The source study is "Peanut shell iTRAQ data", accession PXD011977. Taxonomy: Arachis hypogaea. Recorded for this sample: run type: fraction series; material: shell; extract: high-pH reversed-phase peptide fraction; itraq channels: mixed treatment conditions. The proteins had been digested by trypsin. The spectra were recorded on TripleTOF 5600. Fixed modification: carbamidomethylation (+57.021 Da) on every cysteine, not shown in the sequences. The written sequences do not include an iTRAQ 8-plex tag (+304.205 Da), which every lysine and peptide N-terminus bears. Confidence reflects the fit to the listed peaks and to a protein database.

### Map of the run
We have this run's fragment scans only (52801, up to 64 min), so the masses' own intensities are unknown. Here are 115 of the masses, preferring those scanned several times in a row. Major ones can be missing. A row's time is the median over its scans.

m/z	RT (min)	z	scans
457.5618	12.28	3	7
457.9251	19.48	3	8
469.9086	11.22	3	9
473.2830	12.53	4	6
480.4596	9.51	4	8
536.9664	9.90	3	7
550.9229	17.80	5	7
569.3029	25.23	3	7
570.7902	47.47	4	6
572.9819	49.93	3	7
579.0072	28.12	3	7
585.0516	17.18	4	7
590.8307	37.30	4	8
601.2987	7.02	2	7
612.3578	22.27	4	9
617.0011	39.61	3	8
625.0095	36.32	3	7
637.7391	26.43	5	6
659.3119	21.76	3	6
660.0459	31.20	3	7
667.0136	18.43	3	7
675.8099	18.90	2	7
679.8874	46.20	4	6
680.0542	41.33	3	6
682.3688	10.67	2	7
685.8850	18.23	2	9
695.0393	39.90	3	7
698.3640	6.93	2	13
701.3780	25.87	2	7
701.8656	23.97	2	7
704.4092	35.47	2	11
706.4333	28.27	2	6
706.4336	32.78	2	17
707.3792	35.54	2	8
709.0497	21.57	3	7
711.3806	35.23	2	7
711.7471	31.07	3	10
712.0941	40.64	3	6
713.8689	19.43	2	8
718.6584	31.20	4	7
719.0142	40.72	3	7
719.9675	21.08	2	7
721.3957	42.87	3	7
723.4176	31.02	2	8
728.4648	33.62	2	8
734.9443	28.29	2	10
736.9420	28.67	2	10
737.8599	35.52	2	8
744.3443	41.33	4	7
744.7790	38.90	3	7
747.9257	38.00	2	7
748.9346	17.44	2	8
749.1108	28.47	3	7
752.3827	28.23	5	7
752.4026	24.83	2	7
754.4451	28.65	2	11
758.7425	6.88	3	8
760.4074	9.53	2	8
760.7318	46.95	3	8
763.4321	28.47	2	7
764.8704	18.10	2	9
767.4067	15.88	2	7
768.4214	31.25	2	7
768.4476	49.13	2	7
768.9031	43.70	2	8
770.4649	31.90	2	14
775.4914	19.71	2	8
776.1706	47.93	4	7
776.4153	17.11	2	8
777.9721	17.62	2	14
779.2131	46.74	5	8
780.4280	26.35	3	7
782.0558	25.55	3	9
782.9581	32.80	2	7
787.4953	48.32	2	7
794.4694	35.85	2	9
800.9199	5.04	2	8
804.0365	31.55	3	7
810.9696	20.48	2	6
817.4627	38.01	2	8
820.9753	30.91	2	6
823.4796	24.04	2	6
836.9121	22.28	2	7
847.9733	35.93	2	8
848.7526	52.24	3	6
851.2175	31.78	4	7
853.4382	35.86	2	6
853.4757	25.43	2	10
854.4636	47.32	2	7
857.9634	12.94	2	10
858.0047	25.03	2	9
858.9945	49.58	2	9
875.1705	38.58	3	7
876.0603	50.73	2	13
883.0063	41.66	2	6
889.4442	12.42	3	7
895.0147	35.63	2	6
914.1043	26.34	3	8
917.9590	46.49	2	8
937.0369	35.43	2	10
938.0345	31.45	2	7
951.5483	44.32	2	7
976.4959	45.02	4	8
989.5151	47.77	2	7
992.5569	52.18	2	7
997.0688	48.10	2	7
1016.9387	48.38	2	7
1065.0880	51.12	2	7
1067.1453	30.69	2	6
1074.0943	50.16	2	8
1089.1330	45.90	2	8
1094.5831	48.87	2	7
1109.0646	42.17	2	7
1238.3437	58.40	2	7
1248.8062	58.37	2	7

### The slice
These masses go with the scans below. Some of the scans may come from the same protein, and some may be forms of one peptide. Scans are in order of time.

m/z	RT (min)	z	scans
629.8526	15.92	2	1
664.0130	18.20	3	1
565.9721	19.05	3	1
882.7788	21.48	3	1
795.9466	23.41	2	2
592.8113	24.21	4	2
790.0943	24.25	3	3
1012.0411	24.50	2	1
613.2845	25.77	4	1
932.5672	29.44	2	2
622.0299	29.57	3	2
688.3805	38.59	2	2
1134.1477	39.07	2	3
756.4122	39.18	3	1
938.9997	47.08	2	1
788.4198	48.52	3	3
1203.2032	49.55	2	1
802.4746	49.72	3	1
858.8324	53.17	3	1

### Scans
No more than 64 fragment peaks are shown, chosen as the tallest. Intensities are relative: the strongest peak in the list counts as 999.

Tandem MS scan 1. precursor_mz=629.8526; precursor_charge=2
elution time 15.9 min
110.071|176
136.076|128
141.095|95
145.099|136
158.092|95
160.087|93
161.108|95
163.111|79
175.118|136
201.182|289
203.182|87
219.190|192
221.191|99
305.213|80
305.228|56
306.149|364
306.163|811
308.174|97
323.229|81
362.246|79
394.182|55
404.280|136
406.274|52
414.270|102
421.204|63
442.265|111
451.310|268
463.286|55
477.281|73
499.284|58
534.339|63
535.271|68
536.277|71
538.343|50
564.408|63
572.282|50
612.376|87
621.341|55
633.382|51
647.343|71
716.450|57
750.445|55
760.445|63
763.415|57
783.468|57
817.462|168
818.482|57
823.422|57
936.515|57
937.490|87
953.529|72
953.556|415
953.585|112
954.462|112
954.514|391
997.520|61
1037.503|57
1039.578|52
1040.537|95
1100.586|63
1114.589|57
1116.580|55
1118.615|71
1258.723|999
Best candidate: HGLILDMR, firm
From: MD-2-related lipid-recognition domain-containing protein (Ahy_B07g088299, A0A444YE32)
Ion assignments:
mz,ion
110.071,imm H
158.092,y1-NH3
175.118,y1
305.213,tag ion
306.163,y2
414.270,a1
442.265,b1
477.281,b6^2+
499.284,b2
612.376,b3
621.341,p-NH3^2+
647.343,y5
760.445,y6
817.462,y7
953.585,b6
1258.723,p

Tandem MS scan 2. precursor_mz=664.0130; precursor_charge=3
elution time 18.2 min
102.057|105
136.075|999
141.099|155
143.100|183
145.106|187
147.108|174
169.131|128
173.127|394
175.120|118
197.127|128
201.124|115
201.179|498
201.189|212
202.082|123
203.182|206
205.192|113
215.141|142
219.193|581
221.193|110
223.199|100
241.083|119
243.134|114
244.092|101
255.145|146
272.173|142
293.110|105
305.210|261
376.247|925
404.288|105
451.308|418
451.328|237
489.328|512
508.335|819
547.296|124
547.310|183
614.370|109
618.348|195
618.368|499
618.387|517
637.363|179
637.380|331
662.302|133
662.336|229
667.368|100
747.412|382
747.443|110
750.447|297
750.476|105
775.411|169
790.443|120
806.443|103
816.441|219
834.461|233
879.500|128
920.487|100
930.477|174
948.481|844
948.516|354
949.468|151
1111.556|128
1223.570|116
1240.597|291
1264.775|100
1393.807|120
Best candidate: ALEESNYELEGK, firm
From: Keratin, type I cytoskeletal 10 (KRT10, P13645, Homo sapiens) (or a close relative), a common contaminant
Ion assignments:
mz,ion
136.075,imm Y
202.082,int SN
243.134,int LE
293.110,int YE
305.210,tag ion
376.247,b1
451.308,y1
489.328,b2
508.335,y2
618.368,b3
637.380,y3
747.412,b4
750.476,y4
816.441,b5-H2O
834.461,b5
879.500,y5
920.487,a6
930.477,b6-H2O
948.481,b6
1111.556,b7
1223.570,b8-NH3
1240.597,b8

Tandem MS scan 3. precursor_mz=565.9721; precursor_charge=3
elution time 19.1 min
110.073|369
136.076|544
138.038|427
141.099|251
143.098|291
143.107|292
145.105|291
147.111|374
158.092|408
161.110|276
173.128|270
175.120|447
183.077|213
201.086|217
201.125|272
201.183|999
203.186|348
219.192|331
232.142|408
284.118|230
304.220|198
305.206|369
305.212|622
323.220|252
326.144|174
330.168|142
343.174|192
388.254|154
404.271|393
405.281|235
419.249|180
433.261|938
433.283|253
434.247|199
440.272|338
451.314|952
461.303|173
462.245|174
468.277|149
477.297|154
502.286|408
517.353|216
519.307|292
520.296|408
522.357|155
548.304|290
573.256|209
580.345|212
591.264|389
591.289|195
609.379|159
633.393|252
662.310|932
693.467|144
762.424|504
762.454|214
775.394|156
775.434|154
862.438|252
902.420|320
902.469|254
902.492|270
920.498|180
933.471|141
Best candidate: QSLEASLAETEGR picked at isotope +1, firm
From: Keratin, type I cytoskeletal 10 (KRT10, P13645, Homo sapiens) (or a close relative), a common contaminant
Ion assignments:
mz,ion
158.092,y1-NH3
175.120,y1
232.142,y2
305.212,tag ion
330.168,int SLE
343.174,y3-H2O
405.281,a1
502.286,b2-H2O
520.296,b2
573.256,y5-H2O
591.264,y5
633.393,b3
662.310,y6
762.424,b4
775.394,y7
862.438,y8
902.492,b6-H2O
920.498,b6
933.471,y9

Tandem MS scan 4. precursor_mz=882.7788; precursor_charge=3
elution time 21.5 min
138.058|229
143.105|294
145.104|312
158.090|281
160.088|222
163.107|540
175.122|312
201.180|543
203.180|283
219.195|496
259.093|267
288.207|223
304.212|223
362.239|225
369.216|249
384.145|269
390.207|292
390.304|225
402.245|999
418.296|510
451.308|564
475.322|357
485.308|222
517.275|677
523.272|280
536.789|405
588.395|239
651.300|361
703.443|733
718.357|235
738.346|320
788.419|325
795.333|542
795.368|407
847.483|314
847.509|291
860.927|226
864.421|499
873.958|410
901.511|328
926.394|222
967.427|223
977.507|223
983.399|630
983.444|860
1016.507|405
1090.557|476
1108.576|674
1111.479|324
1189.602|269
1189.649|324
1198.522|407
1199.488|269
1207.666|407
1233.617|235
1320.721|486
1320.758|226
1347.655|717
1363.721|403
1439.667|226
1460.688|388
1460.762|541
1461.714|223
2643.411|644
Best candidate: GLLDGSSSSVLQSQGMGSSSSSQR, firm
From: HTH La-type RNA-binding domain-containing protein (Ahy_Scaffold1g107152, A0A444WUQ2)
Ion assignments:
mz,ion
158.090,y1-NH3
175.122,y1
362.239,b1
390.207,y3
475.322,b2
588.395,b3
651.300,y6
738.346,y7
795.368,y8
847.483,b6
926.394,y9
1090.557,b9-H2O
1108.576,b9
1111.479,y11
1189.649,b10-H2O
1198.522,y12
1207.666,b10
1320.721,b11
1439.667,y14

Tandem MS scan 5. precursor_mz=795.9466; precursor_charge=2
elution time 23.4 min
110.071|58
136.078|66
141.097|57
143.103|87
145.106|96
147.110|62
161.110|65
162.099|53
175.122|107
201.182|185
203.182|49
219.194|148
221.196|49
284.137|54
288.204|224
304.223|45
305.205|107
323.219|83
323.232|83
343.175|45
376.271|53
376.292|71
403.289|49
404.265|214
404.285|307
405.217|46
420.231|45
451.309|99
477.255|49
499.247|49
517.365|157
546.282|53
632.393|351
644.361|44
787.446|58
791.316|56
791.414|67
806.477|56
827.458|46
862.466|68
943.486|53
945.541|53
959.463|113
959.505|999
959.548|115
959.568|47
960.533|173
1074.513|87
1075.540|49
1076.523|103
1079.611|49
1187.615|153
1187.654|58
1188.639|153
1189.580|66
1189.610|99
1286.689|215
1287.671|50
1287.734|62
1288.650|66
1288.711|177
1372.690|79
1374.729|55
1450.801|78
Best candidate: VLDPAFQGVGQR, firm
From: HP domain-containing protein (Ahy_A03g015563, A0A445E0T2)
Ion assignments:
mz,ion
175.122,y1
343.175,y3-NH3
376.292,a1
404.285,b1
517.365,b2
632.393,b3
787.446,p-NH3^2+
791.414,y7
862.466,y8
959.505,y9
1074.513,y10
1187.615,y11
1288.711,b10

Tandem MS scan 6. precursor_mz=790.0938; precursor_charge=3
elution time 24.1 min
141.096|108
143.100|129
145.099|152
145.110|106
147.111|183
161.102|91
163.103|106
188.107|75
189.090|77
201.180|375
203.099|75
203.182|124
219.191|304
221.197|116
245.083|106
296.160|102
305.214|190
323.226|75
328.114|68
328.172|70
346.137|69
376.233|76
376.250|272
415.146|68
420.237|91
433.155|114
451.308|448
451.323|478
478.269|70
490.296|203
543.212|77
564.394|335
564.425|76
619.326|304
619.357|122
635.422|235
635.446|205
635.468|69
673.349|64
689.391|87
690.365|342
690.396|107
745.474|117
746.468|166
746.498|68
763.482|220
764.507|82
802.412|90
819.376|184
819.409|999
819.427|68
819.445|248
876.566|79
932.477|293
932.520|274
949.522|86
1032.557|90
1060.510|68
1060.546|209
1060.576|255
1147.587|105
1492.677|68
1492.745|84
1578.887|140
Best candidate: ANEAEIQSTEDIQALK, firm
From: acylaminoacyl-peptidase (Ahy_B02g060597, A0A445AJ02)
Ion assignments:
mz,ion
376.250,b1
433.155,int STED
451.323,y1
490.296,b2
564.394,y2
619.326,b3
635.446,y3
673.349,b4-NH3
690.365,b4
746.468,y4-NH3
763.482,y4
819.409,b5
876.566,y5
932.477,b6
1032.557,a7
1060.546,b7
1147.587,b8
1492.677,b11

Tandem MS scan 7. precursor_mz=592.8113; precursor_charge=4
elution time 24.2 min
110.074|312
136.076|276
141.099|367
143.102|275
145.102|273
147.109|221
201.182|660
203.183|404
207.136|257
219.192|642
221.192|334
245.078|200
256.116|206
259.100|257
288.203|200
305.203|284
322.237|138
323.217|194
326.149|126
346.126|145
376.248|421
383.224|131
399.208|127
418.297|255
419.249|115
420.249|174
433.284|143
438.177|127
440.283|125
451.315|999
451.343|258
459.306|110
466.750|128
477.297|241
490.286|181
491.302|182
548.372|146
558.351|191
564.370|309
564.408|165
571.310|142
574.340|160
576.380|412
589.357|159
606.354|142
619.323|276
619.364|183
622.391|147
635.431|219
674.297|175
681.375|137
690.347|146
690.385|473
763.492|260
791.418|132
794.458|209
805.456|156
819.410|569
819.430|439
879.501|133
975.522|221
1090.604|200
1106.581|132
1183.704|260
Same neutral mass as scan 6, at another charge and at about the same time. Shared peaks include that scan's b1, b2, b3, b5, y1, y2, y3 and y4.
Best candidate: ANEAEIQSTEDIQALK, firm
From: acylaminoacyl-peptidase (Ahy_B02g060597, A0A445AJ02)
Ion assignments:
mz,ion
376.248,b1
451.315,y1
490.286,b2
564.408,y2
619.323,b3
635.431,y3
690.385,b4
763.492,y4
791.418,a5
819.410,b5

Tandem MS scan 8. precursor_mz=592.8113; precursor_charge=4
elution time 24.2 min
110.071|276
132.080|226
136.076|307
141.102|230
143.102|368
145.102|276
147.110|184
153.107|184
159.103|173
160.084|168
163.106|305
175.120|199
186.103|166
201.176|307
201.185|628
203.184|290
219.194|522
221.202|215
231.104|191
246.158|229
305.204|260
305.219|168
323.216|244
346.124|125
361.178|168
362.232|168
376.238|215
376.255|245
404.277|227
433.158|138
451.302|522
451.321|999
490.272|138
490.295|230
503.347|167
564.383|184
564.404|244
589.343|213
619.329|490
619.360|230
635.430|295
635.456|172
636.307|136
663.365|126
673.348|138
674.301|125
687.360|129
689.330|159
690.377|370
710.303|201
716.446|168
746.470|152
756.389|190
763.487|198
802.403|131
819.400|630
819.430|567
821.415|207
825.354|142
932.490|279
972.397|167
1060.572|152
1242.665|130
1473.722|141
Same precursor as scan 7 and at about the same time. The peaks in common include scan 7's b1, b2, b3, b4, y1, y2, y3 and y4.
Best candidate: ANEAEIQSTEDIQALK, firm
From: acylaminoacyl-peptidase (Ahy_B02g060597, A0A445AJ02)
Ion assignments:
mz,ion
346.124,int TED
376.255,b1
433.158,int STED
451.321,y1
490.295,b2
564.404,y2
619.329,b3
635.430,y3
673.348,b4-NH3
690.377,b4
746.470,y4-NH3
763.487,y4
802.403,b5-NH3
819.430,b5
932.490,b6
1060.572,b7

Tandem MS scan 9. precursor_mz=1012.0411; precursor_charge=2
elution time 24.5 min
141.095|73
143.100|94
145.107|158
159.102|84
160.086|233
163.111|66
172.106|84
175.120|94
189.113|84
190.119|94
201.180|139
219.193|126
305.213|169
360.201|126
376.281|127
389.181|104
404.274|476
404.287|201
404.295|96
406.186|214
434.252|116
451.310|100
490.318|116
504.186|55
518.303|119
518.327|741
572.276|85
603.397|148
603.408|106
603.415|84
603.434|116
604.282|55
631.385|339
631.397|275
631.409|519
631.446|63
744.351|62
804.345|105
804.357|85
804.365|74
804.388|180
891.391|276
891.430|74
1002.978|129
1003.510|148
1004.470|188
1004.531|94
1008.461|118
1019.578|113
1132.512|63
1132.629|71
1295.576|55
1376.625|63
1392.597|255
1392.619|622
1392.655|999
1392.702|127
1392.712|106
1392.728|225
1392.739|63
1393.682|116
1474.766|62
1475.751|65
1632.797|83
Best candidate: VNIPYQISPSVDCAR, firm
From: Non-specific lipid-transfer protein (Ahy_B04g071450, A0A444ZKS5)
Ion assignments:
mz,ion
175.120,y1
305.213,tag ion
376.281,a1
389.181,int PYQ
404.287,b1
406.186,y3
504.186,y4-NH3
518.327,b2
603.415,a3
631.409,b3
804.365,y7
891.391,y8
1003.510,p-NH3^2+
1004.470,y9
1019.578,b6
1392.655,y12

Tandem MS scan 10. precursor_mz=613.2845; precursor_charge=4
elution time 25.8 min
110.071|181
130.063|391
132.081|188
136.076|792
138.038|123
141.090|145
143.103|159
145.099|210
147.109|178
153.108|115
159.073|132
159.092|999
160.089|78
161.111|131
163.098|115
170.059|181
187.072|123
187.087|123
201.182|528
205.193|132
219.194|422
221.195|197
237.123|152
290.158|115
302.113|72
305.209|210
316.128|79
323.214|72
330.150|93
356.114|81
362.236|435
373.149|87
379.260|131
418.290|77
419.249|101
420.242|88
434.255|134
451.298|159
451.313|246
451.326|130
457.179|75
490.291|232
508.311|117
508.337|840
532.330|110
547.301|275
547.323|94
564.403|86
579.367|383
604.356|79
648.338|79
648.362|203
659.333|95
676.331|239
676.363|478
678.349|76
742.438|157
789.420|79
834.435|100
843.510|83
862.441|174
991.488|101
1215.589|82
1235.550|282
Best candidate: GQGEWEEDWGETYAGK, firm
From: acylaminoacyl-peptidase (Ahy_B02g060597, A0A445AJ02)
Ion assignments:
mz,ion
136.076,imm Y
159.092,imm W
187.072,int GE
302.113,int DW
316.128,int EW
362.236,b1
373.149,int GEW
451.313,y1
490.291,b2
508.337,y2
547.323,b3
579.367,y3
648.362,a4
659.333,b4-NH3
676.363,b4
742.438,y4
862.441,b5
991.488,b6
1235.550,b8

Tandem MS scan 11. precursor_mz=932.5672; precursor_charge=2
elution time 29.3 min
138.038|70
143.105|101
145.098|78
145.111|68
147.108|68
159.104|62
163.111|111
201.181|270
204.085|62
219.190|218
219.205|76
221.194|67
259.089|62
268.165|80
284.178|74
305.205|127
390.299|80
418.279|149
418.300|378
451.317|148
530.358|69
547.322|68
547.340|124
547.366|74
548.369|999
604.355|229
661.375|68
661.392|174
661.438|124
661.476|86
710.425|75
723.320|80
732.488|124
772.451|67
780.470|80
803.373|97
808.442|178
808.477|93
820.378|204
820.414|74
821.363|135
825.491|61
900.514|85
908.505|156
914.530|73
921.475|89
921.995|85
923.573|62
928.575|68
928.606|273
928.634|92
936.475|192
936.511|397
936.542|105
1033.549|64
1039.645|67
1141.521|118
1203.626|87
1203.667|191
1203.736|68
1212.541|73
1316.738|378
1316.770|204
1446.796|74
Best candidate: IENFQPVALPK, firm
From: HP domain-containing protein (Ahy_A03g015563, A0A445E0T2)
Ion assignments:
mz,ion
268.165,int PVA
390.299,a1
418.300,b1
451.317,y1
530.358,y2-H2O
547.340,b2
548.369,y2
661.375,b3
732.488,y4
808.442,b4
908.505,a5
923.573,p-H2O^2+
928.606,y6
936.511,b5
1033.549,b6
1039.645,y7-NH3
1203.667,b8
1203.736,y8
1316.738,b9

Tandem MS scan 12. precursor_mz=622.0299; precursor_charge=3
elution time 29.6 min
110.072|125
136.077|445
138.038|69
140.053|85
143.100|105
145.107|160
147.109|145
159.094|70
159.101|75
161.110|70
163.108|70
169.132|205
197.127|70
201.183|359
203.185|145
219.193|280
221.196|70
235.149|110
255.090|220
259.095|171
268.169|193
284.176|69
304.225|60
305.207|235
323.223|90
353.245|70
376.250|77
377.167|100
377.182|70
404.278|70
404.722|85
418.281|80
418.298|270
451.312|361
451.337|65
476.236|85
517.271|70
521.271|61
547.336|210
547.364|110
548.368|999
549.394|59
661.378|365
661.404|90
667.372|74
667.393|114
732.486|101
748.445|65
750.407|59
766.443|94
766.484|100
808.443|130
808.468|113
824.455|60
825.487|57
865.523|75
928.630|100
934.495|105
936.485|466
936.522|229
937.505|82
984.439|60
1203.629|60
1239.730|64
The same neutral mass as scan 11, in a different charge state and at about the same time. The peaks in common include that scan's b1, b2, b3, b4, y1, y2 and y4.
Best candidate: IENFQPVALPK, firm
From: HP domain-containing protein (Ahy_A03g015563, A0A445E0T2)
Ion assignments:
mz,ion
418.298,b1
451.312,y1
547.336,b2
548.368,y2
661.378,b3
732.486,y4
808.443,b4

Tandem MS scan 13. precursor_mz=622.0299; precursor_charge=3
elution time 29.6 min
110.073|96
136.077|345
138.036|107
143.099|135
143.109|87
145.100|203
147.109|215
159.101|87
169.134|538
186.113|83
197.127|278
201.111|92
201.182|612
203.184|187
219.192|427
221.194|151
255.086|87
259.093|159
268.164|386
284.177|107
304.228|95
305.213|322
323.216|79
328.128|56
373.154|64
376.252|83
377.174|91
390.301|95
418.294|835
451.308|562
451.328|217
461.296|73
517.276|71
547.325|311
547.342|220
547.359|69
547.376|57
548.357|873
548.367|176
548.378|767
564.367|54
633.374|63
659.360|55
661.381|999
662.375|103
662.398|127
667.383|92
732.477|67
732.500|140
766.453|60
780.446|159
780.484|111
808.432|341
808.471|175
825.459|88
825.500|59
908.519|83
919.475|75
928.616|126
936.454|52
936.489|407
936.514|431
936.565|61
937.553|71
Same precursor as scan 12 and at about the same time. The peaks in common include that scan's b1, b2, b3, y2 and y4.
Best candidate: IENFQPVALPK, firm
From: HP domain-containing protein (Ahy_A03g015563, A0A445E0T2)
Ion assignments:
mz,ion
268.164,int PVA
305.213,tag ion
390.301,a1
418.294,b1
547.342,b2
548.367,y2
661.381,b3
732.500,y4
908.519,a5
919.475,b5-NH3
928.616,y6
936.514,b5

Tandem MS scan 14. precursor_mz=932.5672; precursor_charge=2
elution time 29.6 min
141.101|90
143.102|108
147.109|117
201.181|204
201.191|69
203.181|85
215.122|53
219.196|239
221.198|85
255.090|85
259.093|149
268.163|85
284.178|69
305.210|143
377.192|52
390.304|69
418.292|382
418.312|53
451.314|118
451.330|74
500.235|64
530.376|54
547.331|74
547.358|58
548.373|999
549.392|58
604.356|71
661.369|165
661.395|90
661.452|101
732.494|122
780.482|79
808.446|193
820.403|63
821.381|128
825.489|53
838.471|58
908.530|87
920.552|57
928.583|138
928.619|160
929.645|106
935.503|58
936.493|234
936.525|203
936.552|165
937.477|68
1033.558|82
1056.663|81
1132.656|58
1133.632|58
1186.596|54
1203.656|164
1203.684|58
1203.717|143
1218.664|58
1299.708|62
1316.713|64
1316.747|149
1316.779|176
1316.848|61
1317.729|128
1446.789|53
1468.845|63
Same precursor as scan 11 and at about the same time. Shared peaks include scan 11's b6, b8, b9, y1, y2, y4, y6 and y8.
Best candidate: IENFQPVALPK, firm
From: HP domain-containing protein (Ahy_A03g015563, A0A445E0T2)
Ion assignments:
mz,ion
268.163,int PVA
305.210,tag ion
390.304,a1
418.292,b1
451.314,y1
547.331,b2
548.373,y2
661.395,b3
661.452,y3
732.494,y4
808.446,b4
928.619,y6
936.525,b5
1033.558,b6
1056.663,y7
1203.656,b8
1203.717,y8
1299.708,b9-NH3
1316.747,b9

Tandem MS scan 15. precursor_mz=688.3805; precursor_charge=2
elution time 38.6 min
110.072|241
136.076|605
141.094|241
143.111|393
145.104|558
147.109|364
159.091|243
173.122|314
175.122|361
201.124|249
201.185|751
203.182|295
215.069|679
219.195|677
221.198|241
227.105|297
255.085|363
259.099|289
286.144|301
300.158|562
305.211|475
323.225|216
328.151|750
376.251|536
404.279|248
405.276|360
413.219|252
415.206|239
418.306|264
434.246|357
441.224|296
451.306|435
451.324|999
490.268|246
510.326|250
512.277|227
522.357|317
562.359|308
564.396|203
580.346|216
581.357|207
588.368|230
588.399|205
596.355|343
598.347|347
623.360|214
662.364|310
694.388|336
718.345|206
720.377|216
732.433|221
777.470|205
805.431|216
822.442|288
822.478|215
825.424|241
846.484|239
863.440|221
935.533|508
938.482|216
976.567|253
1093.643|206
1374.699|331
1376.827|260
Best candidate: unidentified

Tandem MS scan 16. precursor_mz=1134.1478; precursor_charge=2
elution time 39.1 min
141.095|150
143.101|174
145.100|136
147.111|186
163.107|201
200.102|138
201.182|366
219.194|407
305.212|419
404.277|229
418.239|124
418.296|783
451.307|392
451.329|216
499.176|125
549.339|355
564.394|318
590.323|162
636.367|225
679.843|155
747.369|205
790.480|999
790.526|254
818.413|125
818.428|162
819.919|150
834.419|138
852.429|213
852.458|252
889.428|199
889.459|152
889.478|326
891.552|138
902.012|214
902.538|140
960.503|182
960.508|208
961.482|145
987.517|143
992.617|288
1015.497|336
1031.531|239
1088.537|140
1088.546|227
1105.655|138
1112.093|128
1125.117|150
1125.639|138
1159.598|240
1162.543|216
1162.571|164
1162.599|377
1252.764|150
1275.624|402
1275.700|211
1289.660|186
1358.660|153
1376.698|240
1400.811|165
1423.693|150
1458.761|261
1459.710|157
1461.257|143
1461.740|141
Best candidate: IMSSEYFITTPEIK, firm
From: Glycine-rich protein (Ahy_B05g077971, A0A444Z604)
Ion assignments:
mz,ion
305.212,tag ion
418.296,b1
549.339,b2
564.394,y2
636.367,b3
834.419,b5-H2O
852.458,b5
891.552,y5
1015.497,b6
1105.655,y7
1125.117,p-H2O^2+
1162.571,b7
1252.764,y8
1376.698,b9

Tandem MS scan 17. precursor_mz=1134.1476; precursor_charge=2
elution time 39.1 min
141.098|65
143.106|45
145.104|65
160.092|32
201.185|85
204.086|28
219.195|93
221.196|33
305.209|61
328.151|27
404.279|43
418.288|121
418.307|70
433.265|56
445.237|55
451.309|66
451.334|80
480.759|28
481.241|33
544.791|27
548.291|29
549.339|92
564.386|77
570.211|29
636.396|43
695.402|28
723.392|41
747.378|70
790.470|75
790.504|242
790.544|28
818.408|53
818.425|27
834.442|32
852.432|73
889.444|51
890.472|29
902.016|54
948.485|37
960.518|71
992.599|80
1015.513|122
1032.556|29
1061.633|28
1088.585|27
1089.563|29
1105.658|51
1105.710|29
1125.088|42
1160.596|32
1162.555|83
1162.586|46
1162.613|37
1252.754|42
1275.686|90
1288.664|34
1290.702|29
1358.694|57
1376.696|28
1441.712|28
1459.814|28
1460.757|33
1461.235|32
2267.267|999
The same precursor as scan 16 and at about the same time. The peaks in common include that scan's b2, b6, b7, b9, y7 and y8.
Best candidate: IMSSEYFITTPEIK, firm
From: Glycine-rich protein (Ahy_B05g077971, A0A444Z604)
Ion assignments:
mz,ion
328.151,int TPE
451.309,y1
549.339,b2
723.392,b4
790.504,y4
834.442,b5-H2O
852.432,b5
992.599,y6
1015.513,b6
1105.658,y7
1162.586,b7
1252.754,y8
1358.694,b9-H2O
1376.696,b9
2267.267,p

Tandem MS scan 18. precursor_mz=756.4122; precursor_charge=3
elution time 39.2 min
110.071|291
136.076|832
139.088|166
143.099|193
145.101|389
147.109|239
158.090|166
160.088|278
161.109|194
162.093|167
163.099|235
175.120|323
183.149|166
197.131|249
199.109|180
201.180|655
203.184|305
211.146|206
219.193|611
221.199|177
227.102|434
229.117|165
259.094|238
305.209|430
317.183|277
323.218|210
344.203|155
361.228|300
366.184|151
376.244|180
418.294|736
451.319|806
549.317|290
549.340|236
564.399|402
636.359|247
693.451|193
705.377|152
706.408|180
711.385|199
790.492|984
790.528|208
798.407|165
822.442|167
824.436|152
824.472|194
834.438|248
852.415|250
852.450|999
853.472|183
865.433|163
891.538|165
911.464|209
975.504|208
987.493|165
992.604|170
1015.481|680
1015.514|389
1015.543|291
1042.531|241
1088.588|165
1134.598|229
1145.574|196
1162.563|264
Same neutral mass as scan 17, in a different charge state and at about the same time. The peaks in common include that scan's b2, b5, b6, b7, y1, y4 and y6.
Best candidate: IMSSEYFITTPEIK, firm
From: Glycine-rich protein (Ahy_B05g077971, A0A444Z604)
Ion assignments:
mz,ion
136.076,imm Y
418.294,b1
451.319,y1
549.340,b2
564.399,y2
636.359,b3
693.451,y3
705.377,b4-H2O
790.492,y4
834.438,b5-H2O
852.450,b5
891.538,y5
992.604,y6
1015.514,b6
1162.563,b7

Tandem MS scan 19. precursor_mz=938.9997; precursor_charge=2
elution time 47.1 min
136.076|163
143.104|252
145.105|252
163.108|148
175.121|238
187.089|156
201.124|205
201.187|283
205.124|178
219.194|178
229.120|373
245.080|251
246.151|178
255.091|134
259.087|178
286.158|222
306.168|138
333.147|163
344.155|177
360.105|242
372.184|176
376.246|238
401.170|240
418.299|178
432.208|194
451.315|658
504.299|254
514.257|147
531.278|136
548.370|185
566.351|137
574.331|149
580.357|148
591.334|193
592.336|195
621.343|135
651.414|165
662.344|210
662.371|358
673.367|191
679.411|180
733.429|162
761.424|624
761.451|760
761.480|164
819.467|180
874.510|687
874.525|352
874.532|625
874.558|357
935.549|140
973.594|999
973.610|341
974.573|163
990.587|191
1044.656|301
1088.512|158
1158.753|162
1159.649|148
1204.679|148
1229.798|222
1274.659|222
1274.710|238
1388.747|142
Best candidate: AGASAVLVADDIDENL, firm
From: EGF-like domain-containing protein (Ahy_A09g042227, A0A445BF67)
Ion assignments:
mz,ion
229.120,y2-NH3
376.246,b1
504.299,b3
591.334,b4
662.371,b5
761.451,b6
874.532,b7
973.594,b8
1044.656,b9
1159.649,b10
1274.710,b11

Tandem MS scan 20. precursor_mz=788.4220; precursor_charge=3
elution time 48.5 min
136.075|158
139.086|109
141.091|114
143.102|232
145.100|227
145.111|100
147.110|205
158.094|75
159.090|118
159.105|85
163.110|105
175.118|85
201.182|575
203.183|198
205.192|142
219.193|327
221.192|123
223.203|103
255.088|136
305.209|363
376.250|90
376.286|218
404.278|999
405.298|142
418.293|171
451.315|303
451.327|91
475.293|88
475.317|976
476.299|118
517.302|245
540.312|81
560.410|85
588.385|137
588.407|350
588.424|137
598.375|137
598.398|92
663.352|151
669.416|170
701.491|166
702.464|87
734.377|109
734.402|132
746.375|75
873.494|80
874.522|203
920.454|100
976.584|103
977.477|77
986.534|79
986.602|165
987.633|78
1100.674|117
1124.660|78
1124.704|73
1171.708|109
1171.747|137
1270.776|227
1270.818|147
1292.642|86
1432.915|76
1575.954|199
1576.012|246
Best candidate: AATDAWGTVDVLINN[+0.9840]AGITR, tentative; else AATDAWGTVDVLIN[+0.9840]NAGITR, speculative
From: 3-oxoacyl-[acyl-carrier-protein] reductase (Ahy_A10g050549, A0A445B9N4), if the peptide is right
Ion assignments (first sequence):
mz,ion
158.094,y1-NH3
159.090,imm W
175.118,y1
305.209,tag ion
376.250,b1
517.302,y5
663.352,b4
734.402,b5
746.375,y7
977.477,b7
1292.642,b10

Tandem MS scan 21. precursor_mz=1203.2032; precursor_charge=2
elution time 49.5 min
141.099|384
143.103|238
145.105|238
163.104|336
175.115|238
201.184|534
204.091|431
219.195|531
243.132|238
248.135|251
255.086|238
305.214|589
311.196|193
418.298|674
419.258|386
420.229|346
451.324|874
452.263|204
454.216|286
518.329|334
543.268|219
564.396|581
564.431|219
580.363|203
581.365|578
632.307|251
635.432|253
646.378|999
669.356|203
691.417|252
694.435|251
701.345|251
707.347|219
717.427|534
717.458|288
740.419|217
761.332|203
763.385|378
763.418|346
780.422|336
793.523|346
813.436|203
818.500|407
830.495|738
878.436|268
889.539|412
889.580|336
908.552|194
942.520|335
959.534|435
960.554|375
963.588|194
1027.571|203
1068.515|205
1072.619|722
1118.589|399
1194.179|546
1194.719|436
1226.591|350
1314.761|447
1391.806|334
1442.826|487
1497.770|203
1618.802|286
Best candidate: NVQALEIELQSQLALK, firm
From: Keratin, type I cytoskeletal 10 (KRT10, P13645, Homo sapiens) (or a close relative), a common contaminant
Ion assignments:
mz,ion
305.214,tag ion
419.258,b1
451.324,y1
518.329,b2
564.396,y2
635.432,y3
646.378,b3
717.427,b4
830.495,b5
942.520,b6-NH3
959.534,b6
1072.619,b7
1194.719,p-NH3^2+
1314.761,b9
1442.826,b10

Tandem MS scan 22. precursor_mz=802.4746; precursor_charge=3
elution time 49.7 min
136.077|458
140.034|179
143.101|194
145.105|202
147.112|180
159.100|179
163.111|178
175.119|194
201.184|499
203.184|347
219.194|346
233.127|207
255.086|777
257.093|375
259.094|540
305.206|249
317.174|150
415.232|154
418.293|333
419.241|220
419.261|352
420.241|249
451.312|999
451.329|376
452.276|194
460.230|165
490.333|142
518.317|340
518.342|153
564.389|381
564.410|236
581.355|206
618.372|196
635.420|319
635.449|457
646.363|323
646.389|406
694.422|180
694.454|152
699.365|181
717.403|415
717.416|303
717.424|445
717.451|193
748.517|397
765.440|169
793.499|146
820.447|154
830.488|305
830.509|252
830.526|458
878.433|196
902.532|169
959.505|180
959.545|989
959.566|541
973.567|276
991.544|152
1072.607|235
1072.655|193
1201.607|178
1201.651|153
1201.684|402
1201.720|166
The same neutral mass as scan 21, in a different charge state and at about the same time. Recurring here: that scan's b1, b2, b3, b4, b5, b6, y1 and y2.
Best candidate: NVQALEIELQSQLALK, firm
From: Keratin, type I cytoskeletal 10 (KRT10, P13645, Homo sapiens) (or a close relative), a common contaminant
Ion assignments:
mz,ion
419.261,b1
451.312,y1
490.333,a2
518.317,b2
564.410,y2
635.449,y3
646.389,b3
717.416,b4
748.517,y4
830.509,b5
959.545,b6
1072.655,b7
1201.684,b8

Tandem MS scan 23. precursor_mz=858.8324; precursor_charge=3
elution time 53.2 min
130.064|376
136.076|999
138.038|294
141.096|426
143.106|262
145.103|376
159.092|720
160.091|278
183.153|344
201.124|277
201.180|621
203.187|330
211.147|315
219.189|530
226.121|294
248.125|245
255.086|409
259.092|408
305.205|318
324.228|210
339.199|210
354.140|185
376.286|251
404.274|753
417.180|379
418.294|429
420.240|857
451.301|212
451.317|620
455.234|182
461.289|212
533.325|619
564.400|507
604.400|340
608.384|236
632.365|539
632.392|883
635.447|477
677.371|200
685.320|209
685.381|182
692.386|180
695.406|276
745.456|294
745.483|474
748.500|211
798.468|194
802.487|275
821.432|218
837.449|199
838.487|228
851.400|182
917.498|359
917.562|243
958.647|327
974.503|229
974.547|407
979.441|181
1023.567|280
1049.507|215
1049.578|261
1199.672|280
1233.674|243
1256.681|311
Best candidate: DLVIGN[+0.9840]GPQGPFDPLLALK picked at isotope +1, good
From: Uncharacterized protein (Ahy_B04g069239, A0A444ZC06)
Ion assignments:
mz,ion
324.228,int PLL
417.180,int GPFD
420.240,b1
451.317,y1
533.325,b2
564.400,y2
604.400,a3
632.392,b3
635.447,y3
745.483,b4
802.487,b5
958.647,y6
974.547,b7
1199.672,b9
1256.681,b10

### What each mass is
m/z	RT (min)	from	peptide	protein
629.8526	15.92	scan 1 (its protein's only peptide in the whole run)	HGLILDMR	MD-2-related lipid-recognition domain-containing protein (A0A444YE32) (rests on one peptide)
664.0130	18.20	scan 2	ALEESNYELEGK	KRT10 of Homo sapiens (or a close relative), a contaminant
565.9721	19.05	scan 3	QSLEASLAETEGR picked at isotope +1	KRT10 of Homo sapiens (or a close relative), a contaminant
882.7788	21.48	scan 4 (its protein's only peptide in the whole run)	GLLDGSSSSVLQSQGMGSSSSSQR	HTH La-type RNA-binding domain-containing protein (A0A444WUQ2) (rests on one peptide)
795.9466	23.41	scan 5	VLDPAFQGVGQR	HP domain-containing protein (A0A445E0T2)
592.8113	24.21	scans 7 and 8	ANEAEIQSTEDIQALK	acylaminoacyl-peptidase (A0A445AJ02)
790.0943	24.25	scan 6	ANEAEIQSTEDIQALK	acylaminoacyl-peptidase (A0A445AJ02)
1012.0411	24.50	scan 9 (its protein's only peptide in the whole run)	VNIPYQISPSVDCAR	Non-specific lipid-transfer protein (A0A444ZKS5) (rests on one peptide)
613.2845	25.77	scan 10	GQGEWEEDWGETYAGK	acylaminoacyl-peptidase (A0A445AJ02)
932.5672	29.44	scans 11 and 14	IENFQPVALPK	HP domain-containing protein (A0A445E0T2)
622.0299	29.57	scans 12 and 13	IENFQPVALPK	HP domain-containing protein (A0A445E0T2)
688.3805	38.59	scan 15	no label	-
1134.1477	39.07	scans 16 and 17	IMSSEYFITTPEIK	Glycine-rich protein (A0A444Z604)
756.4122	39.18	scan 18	IMSSEYFITTPEIK	Glycine-rich protein (A0A444Z604)
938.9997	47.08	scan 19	AGASAVLVADDIDENL	EGF-like domain-containing protein (A0A445BF67)
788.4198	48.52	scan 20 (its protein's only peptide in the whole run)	AATDAWGTVDVLINN[+0.9840]AGITR (uncertain)	3-oxoacyl-[acyl-carrier-protein] reductase (A0A445B9N4), if the peptide is right (rests on one peptide)
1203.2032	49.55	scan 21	NVQALEIELQSQLALK	KRT10 of Homo sapiens (or a close relative), a contaminant
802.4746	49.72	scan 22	NVQALEIELQSQLALK	KRT10 of Homo sapiens (or a close relative), a contaminant
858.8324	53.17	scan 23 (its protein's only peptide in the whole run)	DLVIGN[+0.9840]GPQGPFDPLLALK picked at isotope +1	Uncharacterized protein (A0A444ZC06) (rests on one peptide)

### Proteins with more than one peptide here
- Scans 2, 3, 21 and 22: 3 peptides of Keratin, type I cytoskeletal 10 (KRT10, P13645, Homo sapiens), a common contaminant. These scans cover residues 166-177 and 371-399 of its 584 residues.
- Scans 5, 11, 12, 13 and 14: 2 peptides of HP domain-containing protein (Ahy_A03g015563, A0A445E0T2). These scans cover residues 7-18 and 26-36 of its 970 residues.
- Scans 6, 7, 8 and 10: 2 peptides of acylaminoacyl-peptidase (Ahy_B02g060597, A0A445AJ02). These scans cover residues 199-214 and 294-309 of its 772 residues.